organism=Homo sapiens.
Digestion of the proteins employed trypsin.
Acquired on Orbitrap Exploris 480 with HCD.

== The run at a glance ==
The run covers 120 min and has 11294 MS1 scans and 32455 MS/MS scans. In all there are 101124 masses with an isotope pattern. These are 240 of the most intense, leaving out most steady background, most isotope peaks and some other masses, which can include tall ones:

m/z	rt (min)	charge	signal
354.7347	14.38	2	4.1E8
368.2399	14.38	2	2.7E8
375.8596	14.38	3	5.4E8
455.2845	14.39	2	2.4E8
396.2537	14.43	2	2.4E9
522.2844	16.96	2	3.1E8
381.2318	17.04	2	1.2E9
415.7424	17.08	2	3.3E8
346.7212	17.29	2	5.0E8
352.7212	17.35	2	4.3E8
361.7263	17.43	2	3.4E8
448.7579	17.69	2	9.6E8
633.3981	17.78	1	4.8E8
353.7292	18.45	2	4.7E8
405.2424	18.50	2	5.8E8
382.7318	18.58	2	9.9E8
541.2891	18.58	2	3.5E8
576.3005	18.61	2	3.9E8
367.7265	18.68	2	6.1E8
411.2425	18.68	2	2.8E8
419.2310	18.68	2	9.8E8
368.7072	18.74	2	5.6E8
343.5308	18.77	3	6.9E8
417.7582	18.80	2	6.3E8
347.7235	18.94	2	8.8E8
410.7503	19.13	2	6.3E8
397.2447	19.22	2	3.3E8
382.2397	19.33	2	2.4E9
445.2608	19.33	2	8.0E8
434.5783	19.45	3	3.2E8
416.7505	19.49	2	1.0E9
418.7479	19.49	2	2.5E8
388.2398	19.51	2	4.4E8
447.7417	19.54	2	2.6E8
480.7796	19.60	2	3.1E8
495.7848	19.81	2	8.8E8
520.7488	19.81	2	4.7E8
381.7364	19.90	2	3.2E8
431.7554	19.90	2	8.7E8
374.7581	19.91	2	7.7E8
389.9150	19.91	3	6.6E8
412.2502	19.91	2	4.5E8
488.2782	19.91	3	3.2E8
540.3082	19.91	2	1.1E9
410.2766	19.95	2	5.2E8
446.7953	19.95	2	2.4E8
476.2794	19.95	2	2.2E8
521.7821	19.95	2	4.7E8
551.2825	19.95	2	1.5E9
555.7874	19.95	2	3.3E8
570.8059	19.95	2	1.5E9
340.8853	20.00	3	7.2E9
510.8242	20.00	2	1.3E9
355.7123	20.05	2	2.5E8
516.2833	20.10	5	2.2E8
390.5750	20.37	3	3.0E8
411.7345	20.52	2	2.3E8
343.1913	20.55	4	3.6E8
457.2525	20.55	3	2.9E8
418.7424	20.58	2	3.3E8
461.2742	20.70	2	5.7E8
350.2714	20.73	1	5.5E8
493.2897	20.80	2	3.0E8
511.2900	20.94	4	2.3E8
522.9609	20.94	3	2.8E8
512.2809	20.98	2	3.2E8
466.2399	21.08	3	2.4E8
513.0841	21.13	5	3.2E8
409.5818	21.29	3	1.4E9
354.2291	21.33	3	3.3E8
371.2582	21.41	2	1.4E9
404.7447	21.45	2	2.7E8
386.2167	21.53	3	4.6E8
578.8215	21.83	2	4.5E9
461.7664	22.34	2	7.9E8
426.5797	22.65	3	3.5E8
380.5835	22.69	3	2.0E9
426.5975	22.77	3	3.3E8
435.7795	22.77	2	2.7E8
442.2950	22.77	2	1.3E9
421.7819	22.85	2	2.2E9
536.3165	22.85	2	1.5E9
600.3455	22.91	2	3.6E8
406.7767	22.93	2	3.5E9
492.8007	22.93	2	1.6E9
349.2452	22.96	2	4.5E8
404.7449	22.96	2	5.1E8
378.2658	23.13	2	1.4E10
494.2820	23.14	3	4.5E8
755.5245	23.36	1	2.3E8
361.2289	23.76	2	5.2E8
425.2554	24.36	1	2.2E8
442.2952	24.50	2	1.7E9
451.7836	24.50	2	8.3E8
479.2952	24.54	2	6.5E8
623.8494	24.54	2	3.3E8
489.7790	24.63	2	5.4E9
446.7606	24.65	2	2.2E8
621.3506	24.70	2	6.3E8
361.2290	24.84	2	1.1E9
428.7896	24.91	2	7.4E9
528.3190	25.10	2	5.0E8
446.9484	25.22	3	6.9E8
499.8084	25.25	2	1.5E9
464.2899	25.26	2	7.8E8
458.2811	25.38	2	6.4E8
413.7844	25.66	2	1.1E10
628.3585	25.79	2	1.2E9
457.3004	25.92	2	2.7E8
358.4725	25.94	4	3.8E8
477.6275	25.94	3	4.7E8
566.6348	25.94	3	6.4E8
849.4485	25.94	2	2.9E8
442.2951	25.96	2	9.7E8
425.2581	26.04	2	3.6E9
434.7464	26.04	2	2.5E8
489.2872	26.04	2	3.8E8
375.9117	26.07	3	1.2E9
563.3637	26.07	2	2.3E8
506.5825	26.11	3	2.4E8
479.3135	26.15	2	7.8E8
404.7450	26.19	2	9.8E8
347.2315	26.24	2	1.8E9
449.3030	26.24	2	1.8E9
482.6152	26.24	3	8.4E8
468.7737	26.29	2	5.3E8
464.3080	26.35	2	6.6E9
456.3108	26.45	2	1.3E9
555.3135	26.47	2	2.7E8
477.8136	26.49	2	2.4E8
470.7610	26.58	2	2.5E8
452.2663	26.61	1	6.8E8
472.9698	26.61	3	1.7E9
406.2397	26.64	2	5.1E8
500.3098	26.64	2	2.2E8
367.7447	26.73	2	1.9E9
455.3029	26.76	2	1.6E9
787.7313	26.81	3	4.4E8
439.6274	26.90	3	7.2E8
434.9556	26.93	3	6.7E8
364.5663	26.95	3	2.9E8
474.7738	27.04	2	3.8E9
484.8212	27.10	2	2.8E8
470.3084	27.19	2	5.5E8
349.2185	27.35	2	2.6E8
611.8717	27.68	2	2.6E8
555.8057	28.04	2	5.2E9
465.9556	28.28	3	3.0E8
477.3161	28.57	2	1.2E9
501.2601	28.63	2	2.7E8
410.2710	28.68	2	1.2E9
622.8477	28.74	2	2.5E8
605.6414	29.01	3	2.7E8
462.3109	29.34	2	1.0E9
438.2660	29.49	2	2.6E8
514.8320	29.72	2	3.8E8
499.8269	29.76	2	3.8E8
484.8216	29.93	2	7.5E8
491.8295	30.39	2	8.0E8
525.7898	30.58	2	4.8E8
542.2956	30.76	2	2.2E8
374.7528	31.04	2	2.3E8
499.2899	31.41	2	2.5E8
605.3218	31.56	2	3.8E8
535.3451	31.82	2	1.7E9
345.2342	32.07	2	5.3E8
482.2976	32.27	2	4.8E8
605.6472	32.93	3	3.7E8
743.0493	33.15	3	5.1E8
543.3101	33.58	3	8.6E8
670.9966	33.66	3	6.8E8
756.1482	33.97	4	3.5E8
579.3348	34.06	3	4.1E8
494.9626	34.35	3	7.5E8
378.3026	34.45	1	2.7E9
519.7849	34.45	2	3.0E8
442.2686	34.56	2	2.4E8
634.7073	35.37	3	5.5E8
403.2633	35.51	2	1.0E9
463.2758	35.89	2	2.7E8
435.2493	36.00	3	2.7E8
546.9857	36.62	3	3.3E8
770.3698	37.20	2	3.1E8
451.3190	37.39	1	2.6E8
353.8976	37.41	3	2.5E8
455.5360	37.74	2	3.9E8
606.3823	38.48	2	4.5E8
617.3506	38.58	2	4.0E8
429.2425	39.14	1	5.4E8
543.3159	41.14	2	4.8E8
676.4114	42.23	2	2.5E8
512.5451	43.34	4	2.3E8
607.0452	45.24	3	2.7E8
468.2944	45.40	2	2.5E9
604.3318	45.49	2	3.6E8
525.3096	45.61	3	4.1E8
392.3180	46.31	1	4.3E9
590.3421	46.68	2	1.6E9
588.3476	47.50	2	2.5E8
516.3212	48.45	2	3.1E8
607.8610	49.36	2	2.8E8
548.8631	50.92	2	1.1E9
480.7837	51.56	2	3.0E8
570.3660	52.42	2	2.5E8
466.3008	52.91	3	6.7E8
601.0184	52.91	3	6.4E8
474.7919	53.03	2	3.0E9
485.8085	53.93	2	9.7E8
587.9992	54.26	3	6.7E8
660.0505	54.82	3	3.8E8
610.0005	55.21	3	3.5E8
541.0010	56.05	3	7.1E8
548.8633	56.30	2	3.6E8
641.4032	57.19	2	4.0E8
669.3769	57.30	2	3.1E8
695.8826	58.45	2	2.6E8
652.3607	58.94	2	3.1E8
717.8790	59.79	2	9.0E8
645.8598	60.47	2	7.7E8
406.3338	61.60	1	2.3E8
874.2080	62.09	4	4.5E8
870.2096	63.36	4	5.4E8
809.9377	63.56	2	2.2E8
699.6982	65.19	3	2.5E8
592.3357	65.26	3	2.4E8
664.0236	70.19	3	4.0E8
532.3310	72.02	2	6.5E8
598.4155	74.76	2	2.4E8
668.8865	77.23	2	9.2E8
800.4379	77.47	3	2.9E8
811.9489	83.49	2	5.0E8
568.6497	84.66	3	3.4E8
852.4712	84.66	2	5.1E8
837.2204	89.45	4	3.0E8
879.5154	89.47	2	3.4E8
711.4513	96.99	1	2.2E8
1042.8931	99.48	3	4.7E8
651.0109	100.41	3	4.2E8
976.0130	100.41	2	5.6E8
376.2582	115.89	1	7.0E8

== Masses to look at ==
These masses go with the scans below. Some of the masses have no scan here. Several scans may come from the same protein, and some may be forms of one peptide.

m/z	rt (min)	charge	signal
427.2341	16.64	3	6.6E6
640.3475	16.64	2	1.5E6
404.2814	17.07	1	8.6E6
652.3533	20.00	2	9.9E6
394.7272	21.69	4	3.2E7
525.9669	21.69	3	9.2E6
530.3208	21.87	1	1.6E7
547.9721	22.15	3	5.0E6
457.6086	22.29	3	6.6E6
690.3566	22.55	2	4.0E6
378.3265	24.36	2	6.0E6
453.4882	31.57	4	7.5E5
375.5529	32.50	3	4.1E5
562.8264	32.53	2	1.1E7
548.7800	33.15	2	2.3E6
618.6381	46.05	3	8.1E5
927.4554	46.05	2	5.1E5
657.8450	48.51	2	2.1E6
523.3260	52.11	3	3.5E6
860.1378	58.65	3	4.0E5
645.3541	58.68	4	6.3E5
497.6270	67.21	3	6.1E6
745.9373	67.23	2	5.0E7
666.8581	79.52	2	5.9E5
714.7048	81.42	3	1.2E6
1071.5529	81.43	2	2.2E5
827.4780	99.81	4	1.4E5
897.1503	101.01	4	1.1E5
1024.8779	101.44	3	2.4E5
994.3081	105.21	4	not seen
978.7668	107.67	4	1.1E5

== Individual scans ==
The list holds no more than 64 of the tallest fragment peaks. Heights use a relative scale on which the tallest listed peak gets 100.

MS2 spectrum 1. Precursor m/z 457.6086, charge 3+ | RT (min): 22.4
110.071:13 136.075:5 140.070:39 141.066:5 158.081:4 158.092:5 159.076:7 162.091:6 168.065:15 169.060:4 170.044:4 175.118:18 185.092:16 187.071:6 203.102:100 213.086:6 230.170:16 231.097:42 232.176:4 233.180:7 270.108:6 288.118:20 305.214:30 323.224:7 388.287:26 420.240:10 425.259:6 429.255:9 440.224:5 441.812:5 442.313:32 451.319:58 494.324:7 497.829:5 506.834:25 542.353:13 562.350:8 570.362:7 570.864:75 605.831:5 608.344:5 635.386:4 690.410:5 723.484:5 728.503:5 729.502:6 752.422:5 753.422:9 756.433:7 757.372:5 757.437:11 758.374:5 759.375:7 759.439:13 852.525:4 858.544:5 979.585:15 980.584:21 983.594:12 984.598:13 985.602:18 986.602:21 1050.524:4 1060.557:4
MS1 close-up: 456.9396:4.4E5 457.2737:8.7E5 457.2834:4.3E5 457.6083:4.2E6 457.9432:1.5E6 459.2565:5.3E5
What each peak is: internal EG-CO = 159.076, internal EG-H2O = 169.060, internal EG = 187.071, a2 = 203.102, b2-H2O = 213.086, b2 = 231.097, b3-H2O = 270.108, b3 = 288.118, whole tag = 305.214, y2++ = 442.313, y1 = 451.319, y3-H2O++ = 497.829, y3++ = 506.834, y4++ = 542.353, y5-NH3++ = 562.350, y5++ = 570.864, y6++ = 635.386, internal GAEK[TMTpro] = 690.410
Candidate: TEGAEK[TMTpro]K[TMTpro] (firm)

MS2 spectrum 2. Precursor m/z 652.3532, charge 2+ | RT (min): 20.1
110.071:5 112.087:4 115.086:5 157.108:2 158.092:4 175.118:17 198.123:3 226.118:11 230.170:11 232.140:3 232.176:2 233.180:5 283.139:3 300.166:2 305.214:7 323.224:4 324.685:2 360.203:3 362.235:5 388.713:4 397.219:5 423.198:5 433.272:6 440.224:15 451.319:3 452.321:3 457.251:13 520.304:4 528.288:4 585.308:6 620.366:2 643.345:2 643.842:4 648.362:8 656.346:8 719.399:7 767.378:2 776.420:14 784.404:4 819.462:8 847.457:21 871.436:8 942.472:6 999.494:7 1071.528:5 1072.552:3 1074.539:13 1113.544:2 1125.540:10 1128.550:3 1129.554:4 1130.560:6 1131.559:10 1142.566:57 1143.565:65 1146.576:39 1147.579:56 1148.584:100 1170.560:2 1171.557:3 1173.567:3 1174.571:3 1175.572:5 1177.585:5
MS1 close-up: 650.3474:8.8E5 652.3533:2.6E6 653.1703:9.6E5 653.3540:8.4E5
What each peak is: imm(R-NH3) = 112.087, y1-H2O = 157.108, y1-NH3 = 158.092, y1 = 175.118, internal GAP = 226.118, y2 = 232.140, internal PQG = 283.139, whole tag = 305.214, b1 = 362.235, b2 = 433.272, y4-NH3 = 440.224, y4 = 457.251, b3 = 520.304, y5 = 528.288, y6 = 585.308, a4 = 620.366, precursor-H2O++ = 643.345, precursor-NH3++ = 643.842, b4 = 648.362, y7 = 656.346, b5 = 719.399, y8-NH3 = 767.378, b6 = 776.420, y8 = 784.404, a7 = 819.462, b7 = 847.457, y9 = 871.436, y10 = 942.472
Candidate: [TMTpro]-GASQAGAPQGR (firm)

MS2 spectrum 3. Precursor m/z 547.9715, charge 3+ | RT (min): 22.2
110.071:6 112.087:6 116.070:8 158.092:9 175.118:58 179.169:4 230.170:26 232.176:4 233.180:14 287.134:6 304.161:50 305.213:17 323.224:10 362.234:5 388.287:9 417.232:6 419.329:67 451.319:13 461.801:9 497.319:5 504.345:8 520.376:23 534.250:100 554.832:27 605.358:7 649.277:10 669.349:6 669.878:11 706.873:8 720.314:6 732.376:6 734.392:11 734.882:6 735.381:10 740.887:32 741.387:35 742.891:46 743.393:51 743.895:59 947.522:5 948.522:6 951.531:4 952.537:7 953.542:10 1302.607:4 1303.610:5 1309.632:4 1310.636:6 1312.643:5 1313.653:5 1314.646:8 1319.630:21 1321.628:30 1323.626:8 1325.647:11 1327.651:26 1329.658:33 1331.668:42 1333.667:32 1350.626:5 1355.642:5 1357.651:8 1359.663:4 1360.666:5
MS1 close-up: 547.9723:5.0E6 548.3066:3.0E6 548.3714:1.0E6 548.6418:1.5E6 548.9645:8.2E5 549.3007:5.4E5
What each peak is: imm(R-NH3) = 112.087, y1-NH3 = 158.092, y1 = 175.118, y2-NH3 = 287.134, y2 = 304.161, whole tag = 305.213, b1 = 362.234, b3++ = 461.801, b4++ = 497.319, y4 = 534.250, b5++ = 554.832, b6++ = 605.358, y5 = 649.277, b7++ = 669.878, y6 = 720.314, b8++ = 734.392
Candidate: [TMTpro]-GK[TMTpro]QAN[Deamidated]TEER (firm)

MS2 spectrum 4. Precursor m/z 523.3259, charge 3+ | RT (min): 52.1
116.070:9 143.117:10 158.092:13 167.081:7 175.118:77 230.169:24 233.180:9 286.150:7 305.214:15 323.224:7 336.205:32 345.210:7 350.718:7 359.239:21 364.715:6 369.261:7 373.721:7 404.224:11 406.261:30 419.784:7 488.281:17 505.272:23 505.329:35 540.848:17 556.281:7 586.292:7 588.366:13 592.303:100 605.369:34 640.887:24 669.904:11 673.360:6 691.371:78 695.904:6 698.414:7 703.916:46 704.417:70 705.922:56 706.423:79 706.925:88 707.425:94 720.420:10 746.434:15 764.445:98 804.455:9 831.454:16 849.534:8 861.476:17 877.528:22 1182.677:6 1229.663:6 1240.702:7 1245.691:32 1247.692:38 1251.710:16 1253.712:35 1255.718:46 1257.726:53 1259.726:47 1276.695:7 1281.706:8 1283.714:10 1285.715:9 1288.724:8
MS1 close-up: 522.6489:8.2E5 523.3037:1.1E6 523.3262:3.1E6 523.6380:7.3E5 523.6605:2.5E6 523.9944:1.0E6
What each peak is: y1-NH3 = 158.092, y1 = 175.118, whole tag = 305.214, y3 = 359.239, b1++ = 369.261, b2++ = 419.784, y4 = 488.281, b4++ = 540.848, b5++ = 605.369, b6++ = 640.887, y7 = 831.454
Candidate: [TMTpro]-K[TMTpro]TLEEAIR (good)

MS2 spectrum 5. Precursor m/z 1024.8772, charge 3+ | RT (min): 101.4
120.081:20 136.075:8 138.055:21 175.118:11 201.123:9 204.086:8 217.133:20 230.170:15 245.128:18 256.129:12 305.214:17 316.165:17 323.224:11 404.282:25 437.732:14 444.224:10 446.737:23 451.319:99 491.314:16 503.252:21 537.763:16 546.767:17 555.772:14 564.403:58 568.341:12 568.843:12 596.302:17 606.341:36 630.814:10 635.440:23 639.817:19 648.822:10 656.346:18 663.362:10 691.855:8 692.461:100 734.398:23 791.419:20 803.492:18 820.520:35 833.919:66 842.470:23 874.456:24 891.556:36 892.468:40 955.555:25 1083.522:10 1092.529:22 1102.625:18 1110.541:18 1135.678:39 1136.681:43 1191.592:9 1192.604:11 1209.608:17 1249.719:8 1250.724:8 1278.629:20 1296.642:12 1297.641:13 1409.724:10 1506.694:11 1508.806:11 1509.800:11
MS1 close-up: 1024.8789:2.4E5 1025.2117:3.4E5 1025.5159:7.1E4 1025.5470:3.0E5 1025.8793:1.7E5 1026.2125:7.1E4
What each peak is: imm(F) = 120.081, internal SL = 201.123, internal PF-CO = 217.133, internal PF = 245.128, whole tag = 305.214, internal PFA = 316.165, b1 = 404.282, internal PFAQ = 444.224, y1 = 451.319, b2 = 491.314, y2 = 564.403, y8++ = 568.341, y8++ 13C = 568.843, b3 = 606.341, y3 = 635.440, b4 = 663.362, y4 = 692.461, b5 = 734.398, b6 = 791.419, y5-NH3 = 803.492, y5 = 820.520, b7-H2O = 874.456, y6 = 891.556, b7 = 892.468, b9-H2O = 1092.529, b9 = 1110.541, y8 = 1135.678, y8 13C = 1136.681, b10-H2O = 1191.592, b10-H2O 13C = 1192.604, b10 = 1209.608, y9 = 1249.719, y9 13C = 1250.724, b11-H2O = 1278.629, b11 = 1296.642, b11 13C = 1297.641, b12 = 1409.724
Candidate: [TMTpro]-VSN[Deamidated]GAGTMSVSLVADENPFAQGALK[TMTpro] (firm)

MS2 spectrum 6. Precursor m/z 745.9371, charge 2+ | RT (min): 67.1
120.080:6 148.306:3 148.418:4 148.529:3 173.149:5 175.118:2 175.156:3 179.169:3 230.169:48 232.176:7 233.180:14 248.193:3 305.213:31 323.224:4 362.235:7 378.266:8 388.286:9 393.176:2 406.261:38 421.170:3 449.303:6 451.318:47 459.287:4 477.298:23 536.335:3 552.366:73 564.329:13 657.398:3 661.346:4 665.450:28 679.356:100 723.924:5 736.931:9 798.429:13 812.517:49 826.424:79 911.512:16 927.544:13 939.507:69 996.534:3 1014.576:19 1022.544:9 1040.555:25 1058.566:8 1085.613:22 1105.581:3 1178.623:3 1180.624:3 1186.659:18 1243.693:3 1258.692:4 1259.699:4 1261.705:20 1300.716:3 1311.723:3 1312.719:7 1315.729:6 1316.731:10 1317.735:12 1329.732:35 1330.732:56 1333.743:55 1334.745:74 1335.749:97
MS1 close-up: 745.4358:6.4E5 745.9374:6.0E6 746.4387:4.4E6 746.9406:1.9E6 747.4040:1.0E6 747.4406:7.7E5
What each peak is: imm(F) = 120.080, whole tag = 305.213, a1 = 378.266, b1 = 406.261, internal ASDF = 421.170, a2 = 449.303, y1 = 451.318, b2-H2O = 459.287, b2 = 477.298, a3 = 536.335, y2 = 552.366, b3 = 564.329, b4-H2O = 661.346, y3 = 665.450, b4 = 679.356, precursor-H2O++ = 736.931, a5 = 798.429, y4 = 812.517, b5 = 826.424, a6 = 911.512, y5 = 927.544, b6 = 939.507, y6 = 1014.576, b7-H2O = 1022.544, b7 = 1040.555, y7 = 1085.613
Candidate: [TMTpro]-TASDFITK[TMTpro] (firm)

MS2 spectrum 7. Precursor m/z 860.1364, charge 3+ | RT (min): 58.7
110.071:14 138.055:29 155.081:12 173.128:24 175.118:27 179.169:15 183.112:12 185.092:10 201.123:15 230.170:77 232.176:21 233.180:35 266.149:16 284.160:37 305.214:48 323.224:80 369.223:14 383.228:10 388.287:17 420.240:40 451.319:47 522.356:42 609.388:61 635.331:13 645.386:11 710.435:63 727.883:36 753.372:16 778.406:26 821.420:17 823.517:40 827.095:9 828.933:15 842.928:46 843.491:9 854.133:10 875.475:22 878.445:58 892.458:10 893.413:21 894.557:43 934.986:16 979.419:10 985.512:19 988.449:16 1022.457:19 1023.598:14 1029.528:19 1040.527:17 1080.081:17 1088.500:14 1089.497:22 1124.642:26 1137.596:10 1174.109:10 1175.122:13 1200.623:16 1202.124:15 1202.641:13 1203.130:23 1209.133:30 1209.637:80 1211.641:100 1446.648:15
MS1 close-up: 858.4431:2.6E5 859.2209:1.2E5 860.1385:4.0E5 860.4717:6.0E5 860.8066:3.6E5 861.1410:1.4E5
What each peak is: whole tag = 305.214, b1 = 420.240, y1 = 451.319, y2 = 522.356, y3 = 609.388, b3 = 635.331, y4 = 710.435, b7++ = 727.883, b8++ = 778.406, y5 = 823.517, b9++ = 842.928, y10++ = 843.491, precursor-H2O+++ = 854.133, b10++ = 878.445, b5 = 893.413, y6 = 894.557, b11++ = 934.986, b12++ = 985.512, b6 = 1022.457, y7 = 1023.598, y14++ = 1080.081, y8 = 1124.642
Candidate: [TMTpro]-DSQEEEK[TMTpro]TEALTSAK[TMTpro] (firm)

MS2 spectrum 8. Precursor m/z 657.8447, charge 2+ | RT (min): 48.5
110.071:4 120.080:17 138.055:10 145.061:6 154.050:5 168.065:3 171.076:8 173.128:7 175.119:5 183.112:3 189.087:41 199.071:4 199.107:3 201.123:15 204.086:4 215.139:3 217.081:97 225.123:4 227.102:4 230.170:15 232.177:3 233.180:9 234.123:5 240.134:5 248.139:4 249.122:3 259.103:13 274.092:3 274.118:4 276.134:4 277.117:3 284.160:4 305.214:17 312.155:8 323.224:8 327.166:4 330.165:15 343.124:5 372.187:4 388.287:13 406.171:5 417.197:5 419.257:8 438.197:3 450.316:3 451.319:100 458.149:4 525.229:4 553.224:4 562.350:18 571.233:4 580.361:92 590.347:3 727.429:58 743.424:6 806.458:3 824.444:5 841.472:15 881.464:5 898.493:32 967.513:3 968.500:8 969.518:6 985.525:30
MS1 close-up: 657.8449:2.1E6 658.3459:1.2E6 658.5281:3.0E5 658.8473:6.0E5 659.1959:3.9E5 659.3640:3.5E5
What each peak is: imm(F) = 120.080, internal SG = 145.061, internal LS-CO = 173.128, internal LS-H2O = 183.112, a2 = 189.087, b2-H2O = 199.071, internal LS = 201.123, b2 = 217.081, internal FE-CO = 249.122, internal SGN = 259.103, internal FE = 277.117, whole tag = 305.214, b3-H2O = 312.155, b3 = 330.165, internal LSGN = 372.187, internal SGNF = 406.171, b4 = 417.197, y1 = 451.319, y2-H2O = 562.350, b6-NH3 = 571.233, y2 = 580.361, y3 = 727.429, y4-NH3 = 824.444, y4 = 841.472, y5-NH3 = 881.464, y5 = 898.493, y6-H2O = 967.513, y6-NH3 = 968.500, y6 = 985.525
Candidate: SELSGNFEK[TMTpro] (firm)

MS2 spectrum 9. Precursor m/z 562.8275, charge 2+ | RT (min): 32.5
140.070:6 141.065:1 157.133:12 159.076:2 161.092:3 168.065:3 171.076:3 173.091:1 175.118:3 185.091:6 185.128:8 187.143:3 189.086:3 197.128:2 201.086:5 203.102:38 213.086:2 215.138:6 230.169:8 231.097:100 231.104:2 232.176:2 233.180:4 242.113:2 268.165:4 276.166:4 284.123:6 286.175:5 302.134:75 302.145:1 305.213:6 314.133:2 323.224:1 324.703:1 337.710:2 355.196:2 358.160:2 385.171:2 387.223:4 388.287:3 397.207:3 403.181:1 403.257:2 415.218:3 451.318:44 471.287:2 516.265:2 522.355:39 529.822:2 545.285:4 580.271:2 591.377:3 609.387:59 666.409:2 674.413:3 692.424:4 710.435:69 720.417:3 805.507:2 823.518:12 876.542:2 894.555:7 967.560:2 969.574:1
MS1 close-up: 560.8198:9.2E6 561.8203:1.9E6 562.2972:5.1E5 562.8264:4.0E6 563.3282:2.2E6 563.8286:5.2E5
Against scan 7, the neutral mass is about 1453.75 Da lighter. Recurring here: scan 7's y1, y2, y3, y4, y5 and y6.
What each peak is: internal SA-H2O = 141.065, internal AL-CO = 157.133, internal SA = 159.076, internal TS-CO = 161.092, internal TS-H2O = 171.076, internal EA-CO = 173.091, internal AL = 185.128, internal LT-CO = 187.143, internal TS = 189.086, internal LT-H2O = 197.128, internal EA = 201.086, a2 = 203.102, b2-H2O = 213.086, internal LT = 215.138, b2 = 231.097, internal ALT-H2O = 268.165, b3-H2O = 284.123, internal ALT = 286.175, b3 = 302.134, whole tag = 305.213, a4 = 387.223, b4-H2O = 397.207, y5-H2O++ = 403.257, b4 = 415.218, y1 = 451.318, b5 = 516.265, y2 = 522.355, y3-H2O = 591.377, y3 = 609.387, y4-H2O = 692.424, y4 = 710.435, y5-H2O = 805.507, y5 = 823.518, y6-H2O = 876.542, y6 = 894.555
Candidate: TEALTSAK[TMTpro] (firm)

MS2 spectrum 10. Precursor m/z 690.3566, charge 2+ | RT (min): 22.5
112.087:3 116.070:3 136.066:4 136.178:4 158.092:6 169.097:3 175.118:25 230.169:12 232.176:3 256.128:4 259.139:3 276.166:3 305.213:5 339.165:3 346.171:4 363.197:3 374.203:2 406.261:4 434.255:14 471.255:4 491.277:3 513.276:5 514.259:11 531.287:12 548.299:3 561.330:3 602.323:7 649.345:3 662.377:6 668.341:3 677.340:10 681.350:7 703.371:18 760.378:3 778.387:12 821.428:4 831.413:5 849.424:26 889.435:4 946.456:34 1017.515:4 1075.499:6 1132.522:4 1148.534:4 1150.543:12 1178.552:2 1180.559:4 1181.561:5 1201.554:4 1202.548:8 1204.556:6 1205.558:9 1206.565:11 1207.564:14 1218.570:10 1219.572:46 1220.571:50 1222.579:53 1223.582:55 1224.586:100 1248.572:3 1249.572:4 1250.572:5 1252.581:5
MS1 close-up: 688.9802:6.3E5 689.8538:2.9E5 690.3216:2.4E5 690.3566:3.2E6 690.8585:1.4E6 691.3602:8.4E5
What each peak is: imm(R-NH3) = 112.087, y1-NH3 = 158.092, y1 = 175.118, internal PAS = 256.128, y2-NH3 = 259.139, y2 = 276.166, whole tag = 305.213, y3-NH3 = 346.171, y3 = 363.197, a1 = 406.261, b1 = 434.255, b2 = 491.277, y5-H2O = 513.276, y5-NH3 = 514.259, y5 = 531.287, b3 = 548.299, y6 = 602.323, a4 = 649.345, b4 = 677.340, precursor-H2O++ = 681.350, y7 = 703.371, b5-H2O = 760.378, b5 = 778.387, a6 = 821.428, b6-H2O = 831.413, b6 = 849.424, y9 = 889.435, y10 = 946.456, b8 = 1017.515
Candidate: [TMTpro]-EGGQ[Deamidated]TAPASTR (firm)

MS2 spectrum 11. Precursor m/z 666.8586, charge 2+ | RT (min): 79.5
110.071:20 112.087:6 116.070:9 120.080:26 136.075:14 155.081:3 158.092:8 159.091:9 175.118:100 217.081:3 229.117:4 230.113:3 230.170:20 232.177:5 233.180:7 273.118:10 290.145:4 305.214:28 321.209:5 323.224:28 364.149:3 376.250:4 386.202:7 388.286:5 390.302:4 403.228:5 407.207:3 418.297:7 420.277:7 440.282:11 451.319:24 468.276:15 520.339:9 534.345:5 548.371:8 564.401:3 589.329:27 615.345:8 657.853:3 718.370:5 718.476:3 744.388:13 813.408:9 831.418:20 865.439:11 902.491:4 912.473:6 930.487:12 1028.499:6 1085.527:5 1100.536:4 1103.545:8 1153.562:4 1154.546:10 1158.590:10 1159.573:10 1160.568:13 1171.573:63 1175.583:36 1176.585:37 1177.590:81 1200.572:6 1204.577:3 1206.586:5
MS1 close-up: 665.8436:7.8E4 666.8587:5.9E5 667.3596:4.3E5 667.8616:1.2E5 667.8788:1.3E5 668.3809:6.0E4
What each peak is: imm(R-NH3) = 112.087, imm(F) = 120.080, imm(Y) = 136.075, y1-NH3 = 158.092, y1 = 175.118, y2-NH3 = 273.118, y2 = 290.145, whole tag = 305.214, internal FES = 364.149, y3-NH3 = 386.202, y3 = 403.228, a1 = 440.282, b1 = 468.276, y5 = 589.329, b2 = 615.345, precursor-H2O++ = 657.853, y6 = 718.370, b3 = 744.388, b4-H2O = 813.408, b4 = 831.418, y7 = 865.439, a5 = 902.491, b5-H2O = 912.473, b5 = 930.487, b7 = 1158.590
Candidate: [TMTpro]-YFESVLDR (firm)

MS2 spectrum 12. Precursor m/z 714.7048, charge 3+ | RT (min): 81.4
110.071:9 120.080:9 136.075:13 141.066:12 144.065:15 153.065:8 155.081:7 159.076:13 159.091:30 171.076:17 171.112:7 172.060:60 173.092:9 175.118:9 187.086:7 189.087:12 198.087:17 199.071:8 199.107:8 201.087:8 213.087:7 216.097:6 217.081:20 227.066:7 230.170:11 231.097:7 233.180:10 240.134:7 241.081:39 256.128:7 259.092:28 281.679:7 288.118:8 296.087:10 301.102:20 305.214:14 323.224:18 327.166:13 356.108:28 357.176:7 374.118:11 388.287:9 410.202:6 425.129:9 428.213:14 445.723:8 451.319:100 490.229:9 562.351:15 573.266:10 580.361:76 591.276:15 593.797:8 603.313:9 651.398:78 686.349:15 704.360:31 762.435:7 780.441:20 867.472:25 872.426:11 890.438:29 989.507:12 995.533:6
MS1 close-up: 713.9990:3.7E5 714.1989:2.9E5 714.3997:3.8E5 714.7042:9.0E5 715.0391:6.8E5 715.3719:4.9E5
What each peak is: imm(Y) = 136.075, internal SA-H2O = 141.066, internal SA = 159.076, imm(W) = 159.091, a2 = 171.112, internal EA-CO = 173.092, internal SE-CO = 189.087, internal GTG-H2O = 198.087, internal SE-H2O = 199.071, b2 = 199.107, internal EA = 201.087, internal GTG = 216.097, internal SE = 217.081, internal PSA = 256.128, y2-H2O++ = 281.679, internal ASE = 288.118, whole tag = 305.214, internal PSAA = 327.166, b4 = 357.176, b5-H2O = 410.202, b5 = 428.213, y1 = 451.319, internal PSAAY = 490.229, y2-H2O = 562.351, b6-H2O = 573.266, y2 = 580.361, b6 = 591.276, internal PSAAYL = 603.313, y3 = 651.398, b7-H2O = 686.349, b7 = 704.360, y4-H2O = 762.435, y4 = 780.441, y5 = 867.472, b8-H2O = 872.426, b8 = 890.438, b9 = 989.507, y7 = 995.533
Candidate: TPSAAYLWVGTGASEAEK[TMTpro] (firm)

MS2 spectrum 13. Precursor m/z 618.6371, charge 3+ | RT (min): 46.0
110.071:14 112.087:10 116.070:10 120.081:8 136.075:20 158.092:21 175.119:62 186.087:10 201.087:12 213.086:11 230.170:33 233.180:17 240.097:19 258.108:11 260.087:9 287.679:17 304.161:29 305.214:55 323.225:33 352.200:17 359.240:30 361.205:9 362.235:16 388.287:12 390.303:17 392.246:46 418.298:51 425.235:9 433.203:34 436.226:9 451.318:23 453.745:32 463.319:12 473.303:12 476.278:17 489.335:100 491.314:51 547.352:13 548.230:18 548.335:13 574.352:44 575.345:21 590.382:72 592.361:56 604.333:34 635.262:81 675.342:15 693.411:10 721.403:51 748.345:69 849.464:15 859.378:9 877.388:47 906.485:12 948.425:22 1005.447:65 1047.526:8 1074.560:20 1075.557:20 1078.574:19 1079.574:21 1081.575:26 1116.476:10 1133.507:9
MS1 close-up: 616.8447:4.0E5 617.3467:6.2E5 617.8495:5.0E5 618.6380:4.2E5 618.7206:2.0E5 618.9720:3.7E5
What each peak is: imm(R-NH3) = 112.087, y1-NH3 = 158.092, y1 = 175.119, internal QG = 186.087, internal AE = 201.087, internal EQ-H2O = 240.097, internal EQ = 258.108, y2 = 304.161, whole tag = 305.214, b1 = 392.246, y3 = 433.203, a2 = 463.319, b2-H2O = 473.303, b2 = 491.314, y4 = 548.230, b3-H2O = 574.352, b3 = 592.361, y5 = 635.262, a4 = 693.411, b4 = 721.403, y6 = 748.345, b5 = 849.464, y7-H2O = 859.378, y7 = 877.388, b6 = 906.485, y8 = 948.425, y9 = 1005.447, y10-NH3 = 1116.476, y10 = 1133.507
Candidate: [TMTpro]-SVTEQGAELSN[Deamidated]EER (firm)

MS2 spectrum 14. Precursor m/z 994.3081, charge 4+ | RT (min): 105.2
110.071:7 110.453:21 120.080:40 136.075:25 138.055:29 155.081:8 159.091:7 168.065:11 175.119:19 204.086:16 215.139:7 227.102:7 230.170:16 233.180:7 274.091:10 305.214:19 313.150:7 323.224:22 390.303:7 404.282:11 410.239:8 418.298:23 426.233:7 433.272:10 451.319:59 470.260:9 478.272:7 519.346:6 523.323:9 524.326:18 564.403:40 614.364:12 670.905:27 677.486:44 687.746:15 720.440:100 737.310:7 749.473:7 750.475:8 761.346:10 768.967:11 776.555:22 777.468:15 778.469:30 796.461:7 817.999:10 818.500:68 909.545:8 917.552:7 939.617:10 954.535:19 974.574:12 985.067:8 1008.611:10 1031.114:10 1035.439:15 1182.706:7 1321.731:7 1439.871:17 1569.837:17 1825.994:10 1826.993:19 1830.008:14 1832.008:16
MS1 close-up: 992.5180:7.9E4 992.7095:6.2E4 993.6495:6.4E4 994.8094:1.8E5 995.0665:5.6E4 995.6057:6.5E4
What each peak is: imm(F) = 120.080, imm(Y) = 136.075, whole tag = 305.214, internal PTN = 313.150, b1 = 404.282, internal PTNL = 426.233, y1 = 451.319, y2 = 564.403, b5++ = 614.364, b6++ = 670.905, y3 = 677.486, b7++ = 720.440, b8++ = 768.967, y4 = 776.555, b9++ = 818.500, b11++ = 917.552, y5 = 939.617, b12++ = 974.574, b13++ = 1031.114, y8 = 1182.706, b7 = 1439.871
Candidate: [TMTpro]-VEK[TMTpro]FDLVPVPTNLYGDFFTGDAYVILK[TMTpro] picked at isotope +1 (firm)

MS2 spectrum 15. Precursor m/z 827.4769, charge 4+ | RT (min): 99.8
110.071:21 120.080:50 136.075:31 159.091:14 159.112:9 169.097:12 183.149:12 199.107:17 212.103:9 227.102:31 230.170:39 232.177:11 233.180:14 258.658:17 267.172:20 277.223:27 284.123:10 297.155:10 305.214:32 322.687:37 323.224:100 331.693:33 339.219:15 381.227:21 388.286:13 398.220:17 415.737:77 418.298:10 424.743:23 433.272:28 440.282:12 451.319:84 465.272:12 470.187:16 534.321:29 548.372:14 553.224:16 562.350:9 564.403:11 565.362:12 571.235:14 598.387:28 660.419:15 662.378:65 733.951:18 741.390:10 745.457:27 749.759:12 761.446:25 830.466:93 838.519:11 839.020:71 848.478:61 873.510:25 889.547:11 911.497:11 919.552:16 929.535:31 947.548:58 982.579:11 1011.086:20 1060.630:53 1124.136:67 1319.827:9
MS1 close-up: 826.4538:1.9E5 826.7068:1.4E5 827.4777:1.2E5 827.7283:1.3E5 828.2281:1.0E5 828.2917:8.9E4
What each peak is: nothing assigned
Candidate: unidentified

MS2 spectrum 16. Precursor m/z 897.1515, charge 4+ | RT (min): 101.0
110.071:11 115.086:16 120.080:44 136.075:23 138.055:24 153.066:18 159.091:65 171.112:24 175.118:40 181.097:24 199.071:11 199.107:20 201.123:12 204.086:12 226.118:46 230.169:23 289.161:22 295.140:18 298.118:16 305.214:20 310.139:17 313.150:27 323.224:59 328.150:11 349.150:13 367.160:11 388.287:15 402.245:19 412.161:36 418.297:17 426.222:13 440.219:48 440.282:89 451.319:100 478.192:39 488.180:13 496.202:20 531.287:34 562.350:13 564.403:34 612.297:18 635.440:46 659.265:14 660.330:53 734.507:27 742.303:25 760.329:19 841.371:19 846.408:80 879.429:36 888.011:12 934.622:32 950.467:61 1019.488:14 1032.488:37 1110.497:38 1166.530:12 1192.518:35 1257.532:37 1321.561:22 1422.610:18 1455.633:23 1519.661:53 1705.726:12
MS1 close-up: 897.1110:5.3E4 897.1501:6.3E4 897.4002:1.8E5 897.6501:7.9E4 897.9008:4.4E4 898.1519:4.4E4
What each peak is: imm(Y) = 136.075, imm(W) = 159.091, y1 = 175.118, y2 = 289.161, internal PQS-H2O = 295.140, whole tag = 305.214, internal EPT-H2O = 310.139, internal PQS = 313.150, internal EPT = 328.150, internal NYA = 349.150, y3 = 402.245, internal PTEC[Carbamidomethyl] = 488.180, y4 = 531.287, internal PQSLGE = 612.297, y5 = 660.330, y11++ = 760.329, y6 = 846.408, b4 = 879.429, b5 = 950.467, y7 = 1032.488, b6 = 1110.497, y8 = 1192.518, b7 = 1257.532, y9 = 1321.561, y10 = 1422.610, b9 = 1455.633, y11 = 1519.661, y13 = 1705.726
Candidate: [TMTpro]-Q[Ammonia-loss]WNYAC[Carbamidomethyl]M[Oxidation]PTPQSLGEPTEC[Carbamidomethyl]WWEEINR (tentative); alternatively [TMTpro]-QWN[Ammonia-loss]YAC[Carbamidomethyl]M[Oxidation]PTPQSLGEPTEC[Carbamidomethyl]WWEEINR (speculative)

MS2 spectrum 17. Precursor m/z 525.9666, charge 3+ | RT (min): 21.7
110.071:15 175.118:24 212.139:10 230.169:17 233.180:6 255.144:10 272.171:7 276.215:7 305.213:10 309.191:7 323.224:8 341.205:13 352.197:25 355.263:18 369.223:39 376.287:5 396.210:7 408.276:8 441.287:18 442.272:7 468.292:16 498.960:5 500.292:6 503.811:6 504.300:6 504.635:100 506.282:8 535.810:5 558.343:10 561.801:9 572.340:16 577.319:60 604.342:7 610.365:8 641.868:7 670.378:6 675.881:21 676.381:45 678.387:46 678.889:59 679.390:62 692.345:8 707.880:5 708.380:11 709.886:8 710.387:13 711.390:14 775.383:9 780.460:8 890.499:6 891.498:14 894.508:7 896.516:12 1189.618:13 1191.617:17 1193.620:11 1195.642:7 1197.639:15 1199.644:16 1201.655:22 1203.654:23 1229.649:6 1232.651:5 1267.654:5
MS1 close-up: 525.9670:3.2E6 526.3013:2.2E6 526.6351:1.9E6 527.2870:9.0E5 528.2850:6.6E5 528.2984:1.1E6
What each peak is: imm(H) = 110.071, y1 = 175.118, y2-NH3 = 255.144, y2 = 272.171, whole tag = 305.213, y3-NH3 = 352.197, y3 = 369.223, b3++ = 500.292, precursor-CH4SO+++ = 504.635, y4 = 506.282, b4++ = 535.810, y5 = 577.319, b5++ = 604.342, y6 = 692.345, y7-CH4SO = 775.383
Candidate: [TMTpro]-K[TMTpro]M[Oxidation]DAHPPR (firm)

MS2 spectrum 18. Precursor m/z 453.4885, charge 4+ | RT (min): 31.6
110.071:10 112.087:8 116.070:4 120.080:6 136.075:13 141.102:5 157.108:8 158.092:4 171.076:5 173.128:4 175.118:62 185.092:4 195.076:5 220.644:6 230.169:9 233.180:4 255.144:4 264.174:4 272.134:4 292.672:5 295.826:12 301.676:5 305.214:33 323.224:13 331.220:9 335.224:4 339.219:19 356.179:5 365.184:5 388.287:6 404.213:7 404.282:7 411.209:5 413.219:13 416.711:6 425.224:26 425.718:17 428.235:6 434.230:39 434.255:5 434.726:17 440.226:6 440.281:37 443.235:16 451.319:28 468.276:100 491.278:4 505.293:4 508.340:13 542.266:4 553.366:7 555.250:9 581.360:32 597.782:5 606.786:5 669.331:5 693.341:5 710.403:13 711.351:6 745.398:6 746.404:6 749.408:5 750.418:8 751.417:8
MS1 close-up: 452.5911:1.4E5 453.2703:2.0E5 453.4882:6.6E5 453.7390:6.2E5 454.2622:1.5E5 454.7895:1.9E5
What each peak is: imm(R-NH3) = 112.087, imm(Y) = 136.075, y1-H2O = 157.108, y1-NH3 = 158.092, y1 = 175.118, internal N[Deamidated]R = 272.134, y4-H2O++ = 292.672, y7+++ = 295.826, y4++ = 301.676, whole tag = 305.214, y2 = 331.220, y3-H2O = 428.235, y7-H2O++ = 434.230, y7-NH3++ = 434.726, internal PAN[Deamidated]R = 440.226, a1 = 440.281, y7++ = 443.235, b1 = 468.276, y9-H2O++ = 542.266, a2 = 553.366, internal PAN[Deamidated]RD = 555.250, b2 = 581.360, y10-H2O++ = 606.786, b3 = 710.403, internal PAN[Deamidated]RDR = 711.351
Candidate: [TMTpro]-YIETDPAN[Deamidated]RDRR (good)

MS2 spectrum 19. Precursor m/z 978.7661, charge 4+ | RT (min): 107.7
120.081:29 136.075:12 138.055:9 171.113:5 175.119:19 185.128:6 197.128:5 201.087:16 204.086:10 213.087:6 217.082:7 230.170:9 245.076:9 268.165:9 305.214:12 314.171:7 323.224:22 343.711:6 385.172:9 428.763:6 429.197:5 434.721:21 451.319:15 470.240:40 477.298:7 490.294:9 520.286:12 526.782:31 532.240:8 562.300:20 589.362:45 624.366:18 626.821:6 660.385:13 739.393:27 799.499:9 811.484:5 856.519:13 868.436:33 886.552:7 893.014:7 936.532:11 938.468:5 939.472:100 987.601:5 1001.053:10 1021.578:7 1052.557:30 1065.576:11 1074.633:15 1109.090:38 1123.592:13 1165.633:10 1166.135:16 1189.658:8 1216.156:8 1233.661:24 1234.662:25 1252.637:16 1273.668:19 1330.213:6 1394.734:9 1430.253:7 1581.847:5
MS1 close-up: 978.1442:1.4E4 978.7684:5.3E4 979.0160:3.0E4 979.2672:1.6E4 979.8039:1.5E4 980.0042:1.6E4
What each peak is: imm(F) = 120.081, imm(Y) = 136.075, y1 = 175.119, internal AI = 185.128, internal EA = 201.087, internal DT = 217.082, internal DE = 245.076, whole tag = 305.214, internal EAI = 314.171, internal DEAI = 429.197, b2 = 477.298, b3 = 624.366, y5 = 660.385, b4 = 739.393, y11++ = 811.484, b5 = 868.436, y7 = 886.552, y12++ = 893.014, y13++ = 936.532, b6 = 939.472, y8 = 987.601, y14++ = 1001.053, b7 = 1052.557, y15++ = 1065.576, y9 = 1074.633, y16++ = 1109.090, b8 = 1123.592, y17++ = 1165.633, y17++ 13C = 1166.135, y10 = 1189.658, y18++ = 1216.156, b9 = 1252.637, y19++ = 1273.668, y20++ = 1330.213, y21++ = 1394.734, y22++ = 1430.253
Candidate: [TMTpro]-TAFDEAIAELDTLSEESYK[TMTpro]DSTLIMQLLR picked at isotope +1 (firm)

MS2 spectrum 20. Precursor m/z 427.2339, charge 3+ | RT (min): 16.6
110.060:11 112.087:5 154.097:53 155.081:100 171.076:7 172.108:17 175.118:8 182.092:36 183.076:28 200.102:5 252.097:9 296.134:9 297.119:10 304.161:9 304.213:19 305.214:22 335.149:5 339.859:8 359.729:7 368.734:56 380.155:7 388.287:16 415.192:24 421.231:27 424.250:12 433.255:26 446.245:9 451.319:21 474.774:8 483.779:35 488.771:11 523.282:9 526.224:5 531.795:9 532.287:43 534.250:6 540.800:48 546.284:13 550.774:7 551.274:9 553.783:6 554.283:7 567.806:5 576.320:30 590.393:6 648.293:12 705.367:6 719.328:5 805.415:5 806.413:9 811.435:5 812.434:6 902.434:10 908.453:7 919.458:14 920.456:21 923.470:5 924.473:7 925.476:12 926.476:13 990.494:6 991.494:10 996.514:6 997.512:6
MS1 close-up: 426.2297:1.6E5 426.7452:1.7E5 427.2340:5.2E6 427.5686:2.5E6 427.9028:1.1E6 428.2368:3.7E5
What each peak is: imm(R-NH3) = 112.087, a2 = 172.108, b2-H2O = 182.092, b2-NH3 = 183.076, b2 = 200.102, b3-H2O = 296.134, b3-NH3 = 297.119, y2++ = 304.213, whole tag = 305.214, y3-H2O++ = 359.729, y3++ = 368.734, b4 = 415.192, precursor-H2O+++ = 421.231, y4-H2O++ = 424.250, y4++ = 433.255, y1 = 451.319, y5-H2O++ = 474.774, y5++ = 483.779, b5-H2O = 526.224, y6-H2O++ = 531.795, y6-NH3++ = 532.287, y6++ = 540.800, y7-NH3++ = 567.806, y7++ = 576.320, y2-NH3 = 590.393
Candidate: QANTEERK[TMTpro] (firm)

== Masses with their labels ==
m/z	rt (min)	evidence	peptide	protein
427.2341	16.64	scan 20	QANTEERK[TMTpro]	GSN
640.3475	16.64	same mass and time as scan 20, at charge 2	QANTEERK[TMTpro]	GSN
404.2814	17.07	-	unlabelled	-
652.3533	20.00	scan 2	[TMTpro]-GASQAGAPQGR	GSN
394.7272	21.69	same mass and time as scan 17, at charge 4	[TMTpro]-K[TMTpro]M[Oxidation]DAHPPR	GSN
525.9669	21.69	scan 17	[TMTpro]-K[TMTpro]M[Oxidation]DAHPPR	GSN
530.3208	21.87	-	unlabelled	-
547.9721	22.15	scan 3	[TMTpro]-GK[TMTpro]QAN[Deamidated]TEER	GSN
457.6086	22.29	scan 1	TEGAEK[TMTpro]K[TMTpro]	YWHAZ
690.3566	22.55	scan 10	[TMTpro]-EGGQ[Deamidated]TAPASTR	GSN
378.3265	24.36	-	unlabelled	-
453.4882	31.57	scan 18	[TMTpro]-YIETDPAN[Deamidated]RDRR	GSN
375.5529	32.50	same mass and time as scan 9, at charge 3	TEALTSAK[TMTpro]	GSN
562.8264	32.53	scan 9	TEALTSAK[TMTpro]	GSN
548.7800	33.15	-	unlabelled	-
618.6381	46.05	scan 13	[TMTpro]-SVTEQGAELSN[Deamidated]EER	YWHAZ
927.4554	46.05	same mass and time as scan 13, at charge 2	[TMTpro]-SVTEQGAELSN[Deamidated]EER	YWHAZ
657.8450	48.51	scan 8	SELSGNFEK[TMTpro]	ANXA11 (or a close relative)
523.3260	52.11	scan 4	[TMTpro]-K[TMTpro]TLEEAIR	ANXA11
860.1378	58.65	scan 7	[TMTpro]-DSQEEEK[TMTpro]TEALTSAK[TMTpro]	GSN
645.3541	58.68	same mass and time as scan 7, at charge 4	[TMTpro]-DSQEEEK[TMTpro]TEALTSAK[TMTpro]	GSN
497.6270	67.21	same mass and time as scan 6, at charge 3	[TMTpro]-TASDFITK[TMTpro]	GSN
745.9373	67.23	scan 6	[TMTpro]-TASDFITK[TMTpro]	GSN
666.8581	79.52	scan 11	[TMTpro]-YFESVLDR	DPT
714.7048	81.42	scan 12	TPSAAYLWVGTGASEAEK[TMTpro]	GSN
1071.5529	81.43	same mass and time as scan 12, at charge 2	TPSAAYLWVGTGASEAEK[TMTpro]	GSN
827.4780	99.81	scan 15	unlabelled	-
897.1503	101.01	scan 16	[TMTpro]-Q[Ammonia-loss]WNYAC[Carbamidomethyl]M[Oxidation]PTPQSLGEPTEC[Carbamidomethyl]WWEEINR (only a guess)	DPT, if the peptide is right
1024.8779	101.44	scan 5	[TMTpro]-VSN[Deamidated]GAGTMSVSLVADENPFAQGALK[TMTpro]	GSN
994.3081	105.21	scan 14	[TMTpro]-VEK[TMTpro]FDLVPVPTNLYGDFFTGDAYVILK[TMTpro] picked at isotope +1	GSN
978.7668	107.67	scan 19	[TMTpro]-TAFDEAIAELDTLSEESYK[TMTpro]DSTLIMQLLR picked at isotope +1	YWHAZ

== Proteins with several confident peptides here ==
- Scans 1, 13 and 19: 3 peptides of 14-3-3 protein zeta/delta (YWHAZ, P63104). These scans cover residues 28-41, 69-75 and 194-222 of its 245 residues.
- Scans 2, 3, 5, 6, 7, 9, 10, 12, 14, 17, 18 and 20: 12 peptides of Gelsolin (GSN, P06396). These scans cover residues 33-43, 73-99, 303-327, 347-356, 361-368, 554-564, 598-615, 661-668, 714-728 and 730-741 of its 782 residues.
- Scans 4 and 8: 2 peptides of Annexin A11 (ANXA11, P50995). These scans cover residues 256-264 and 320-327 of its 505 residues. 1 of the peptides could also come from a close relative.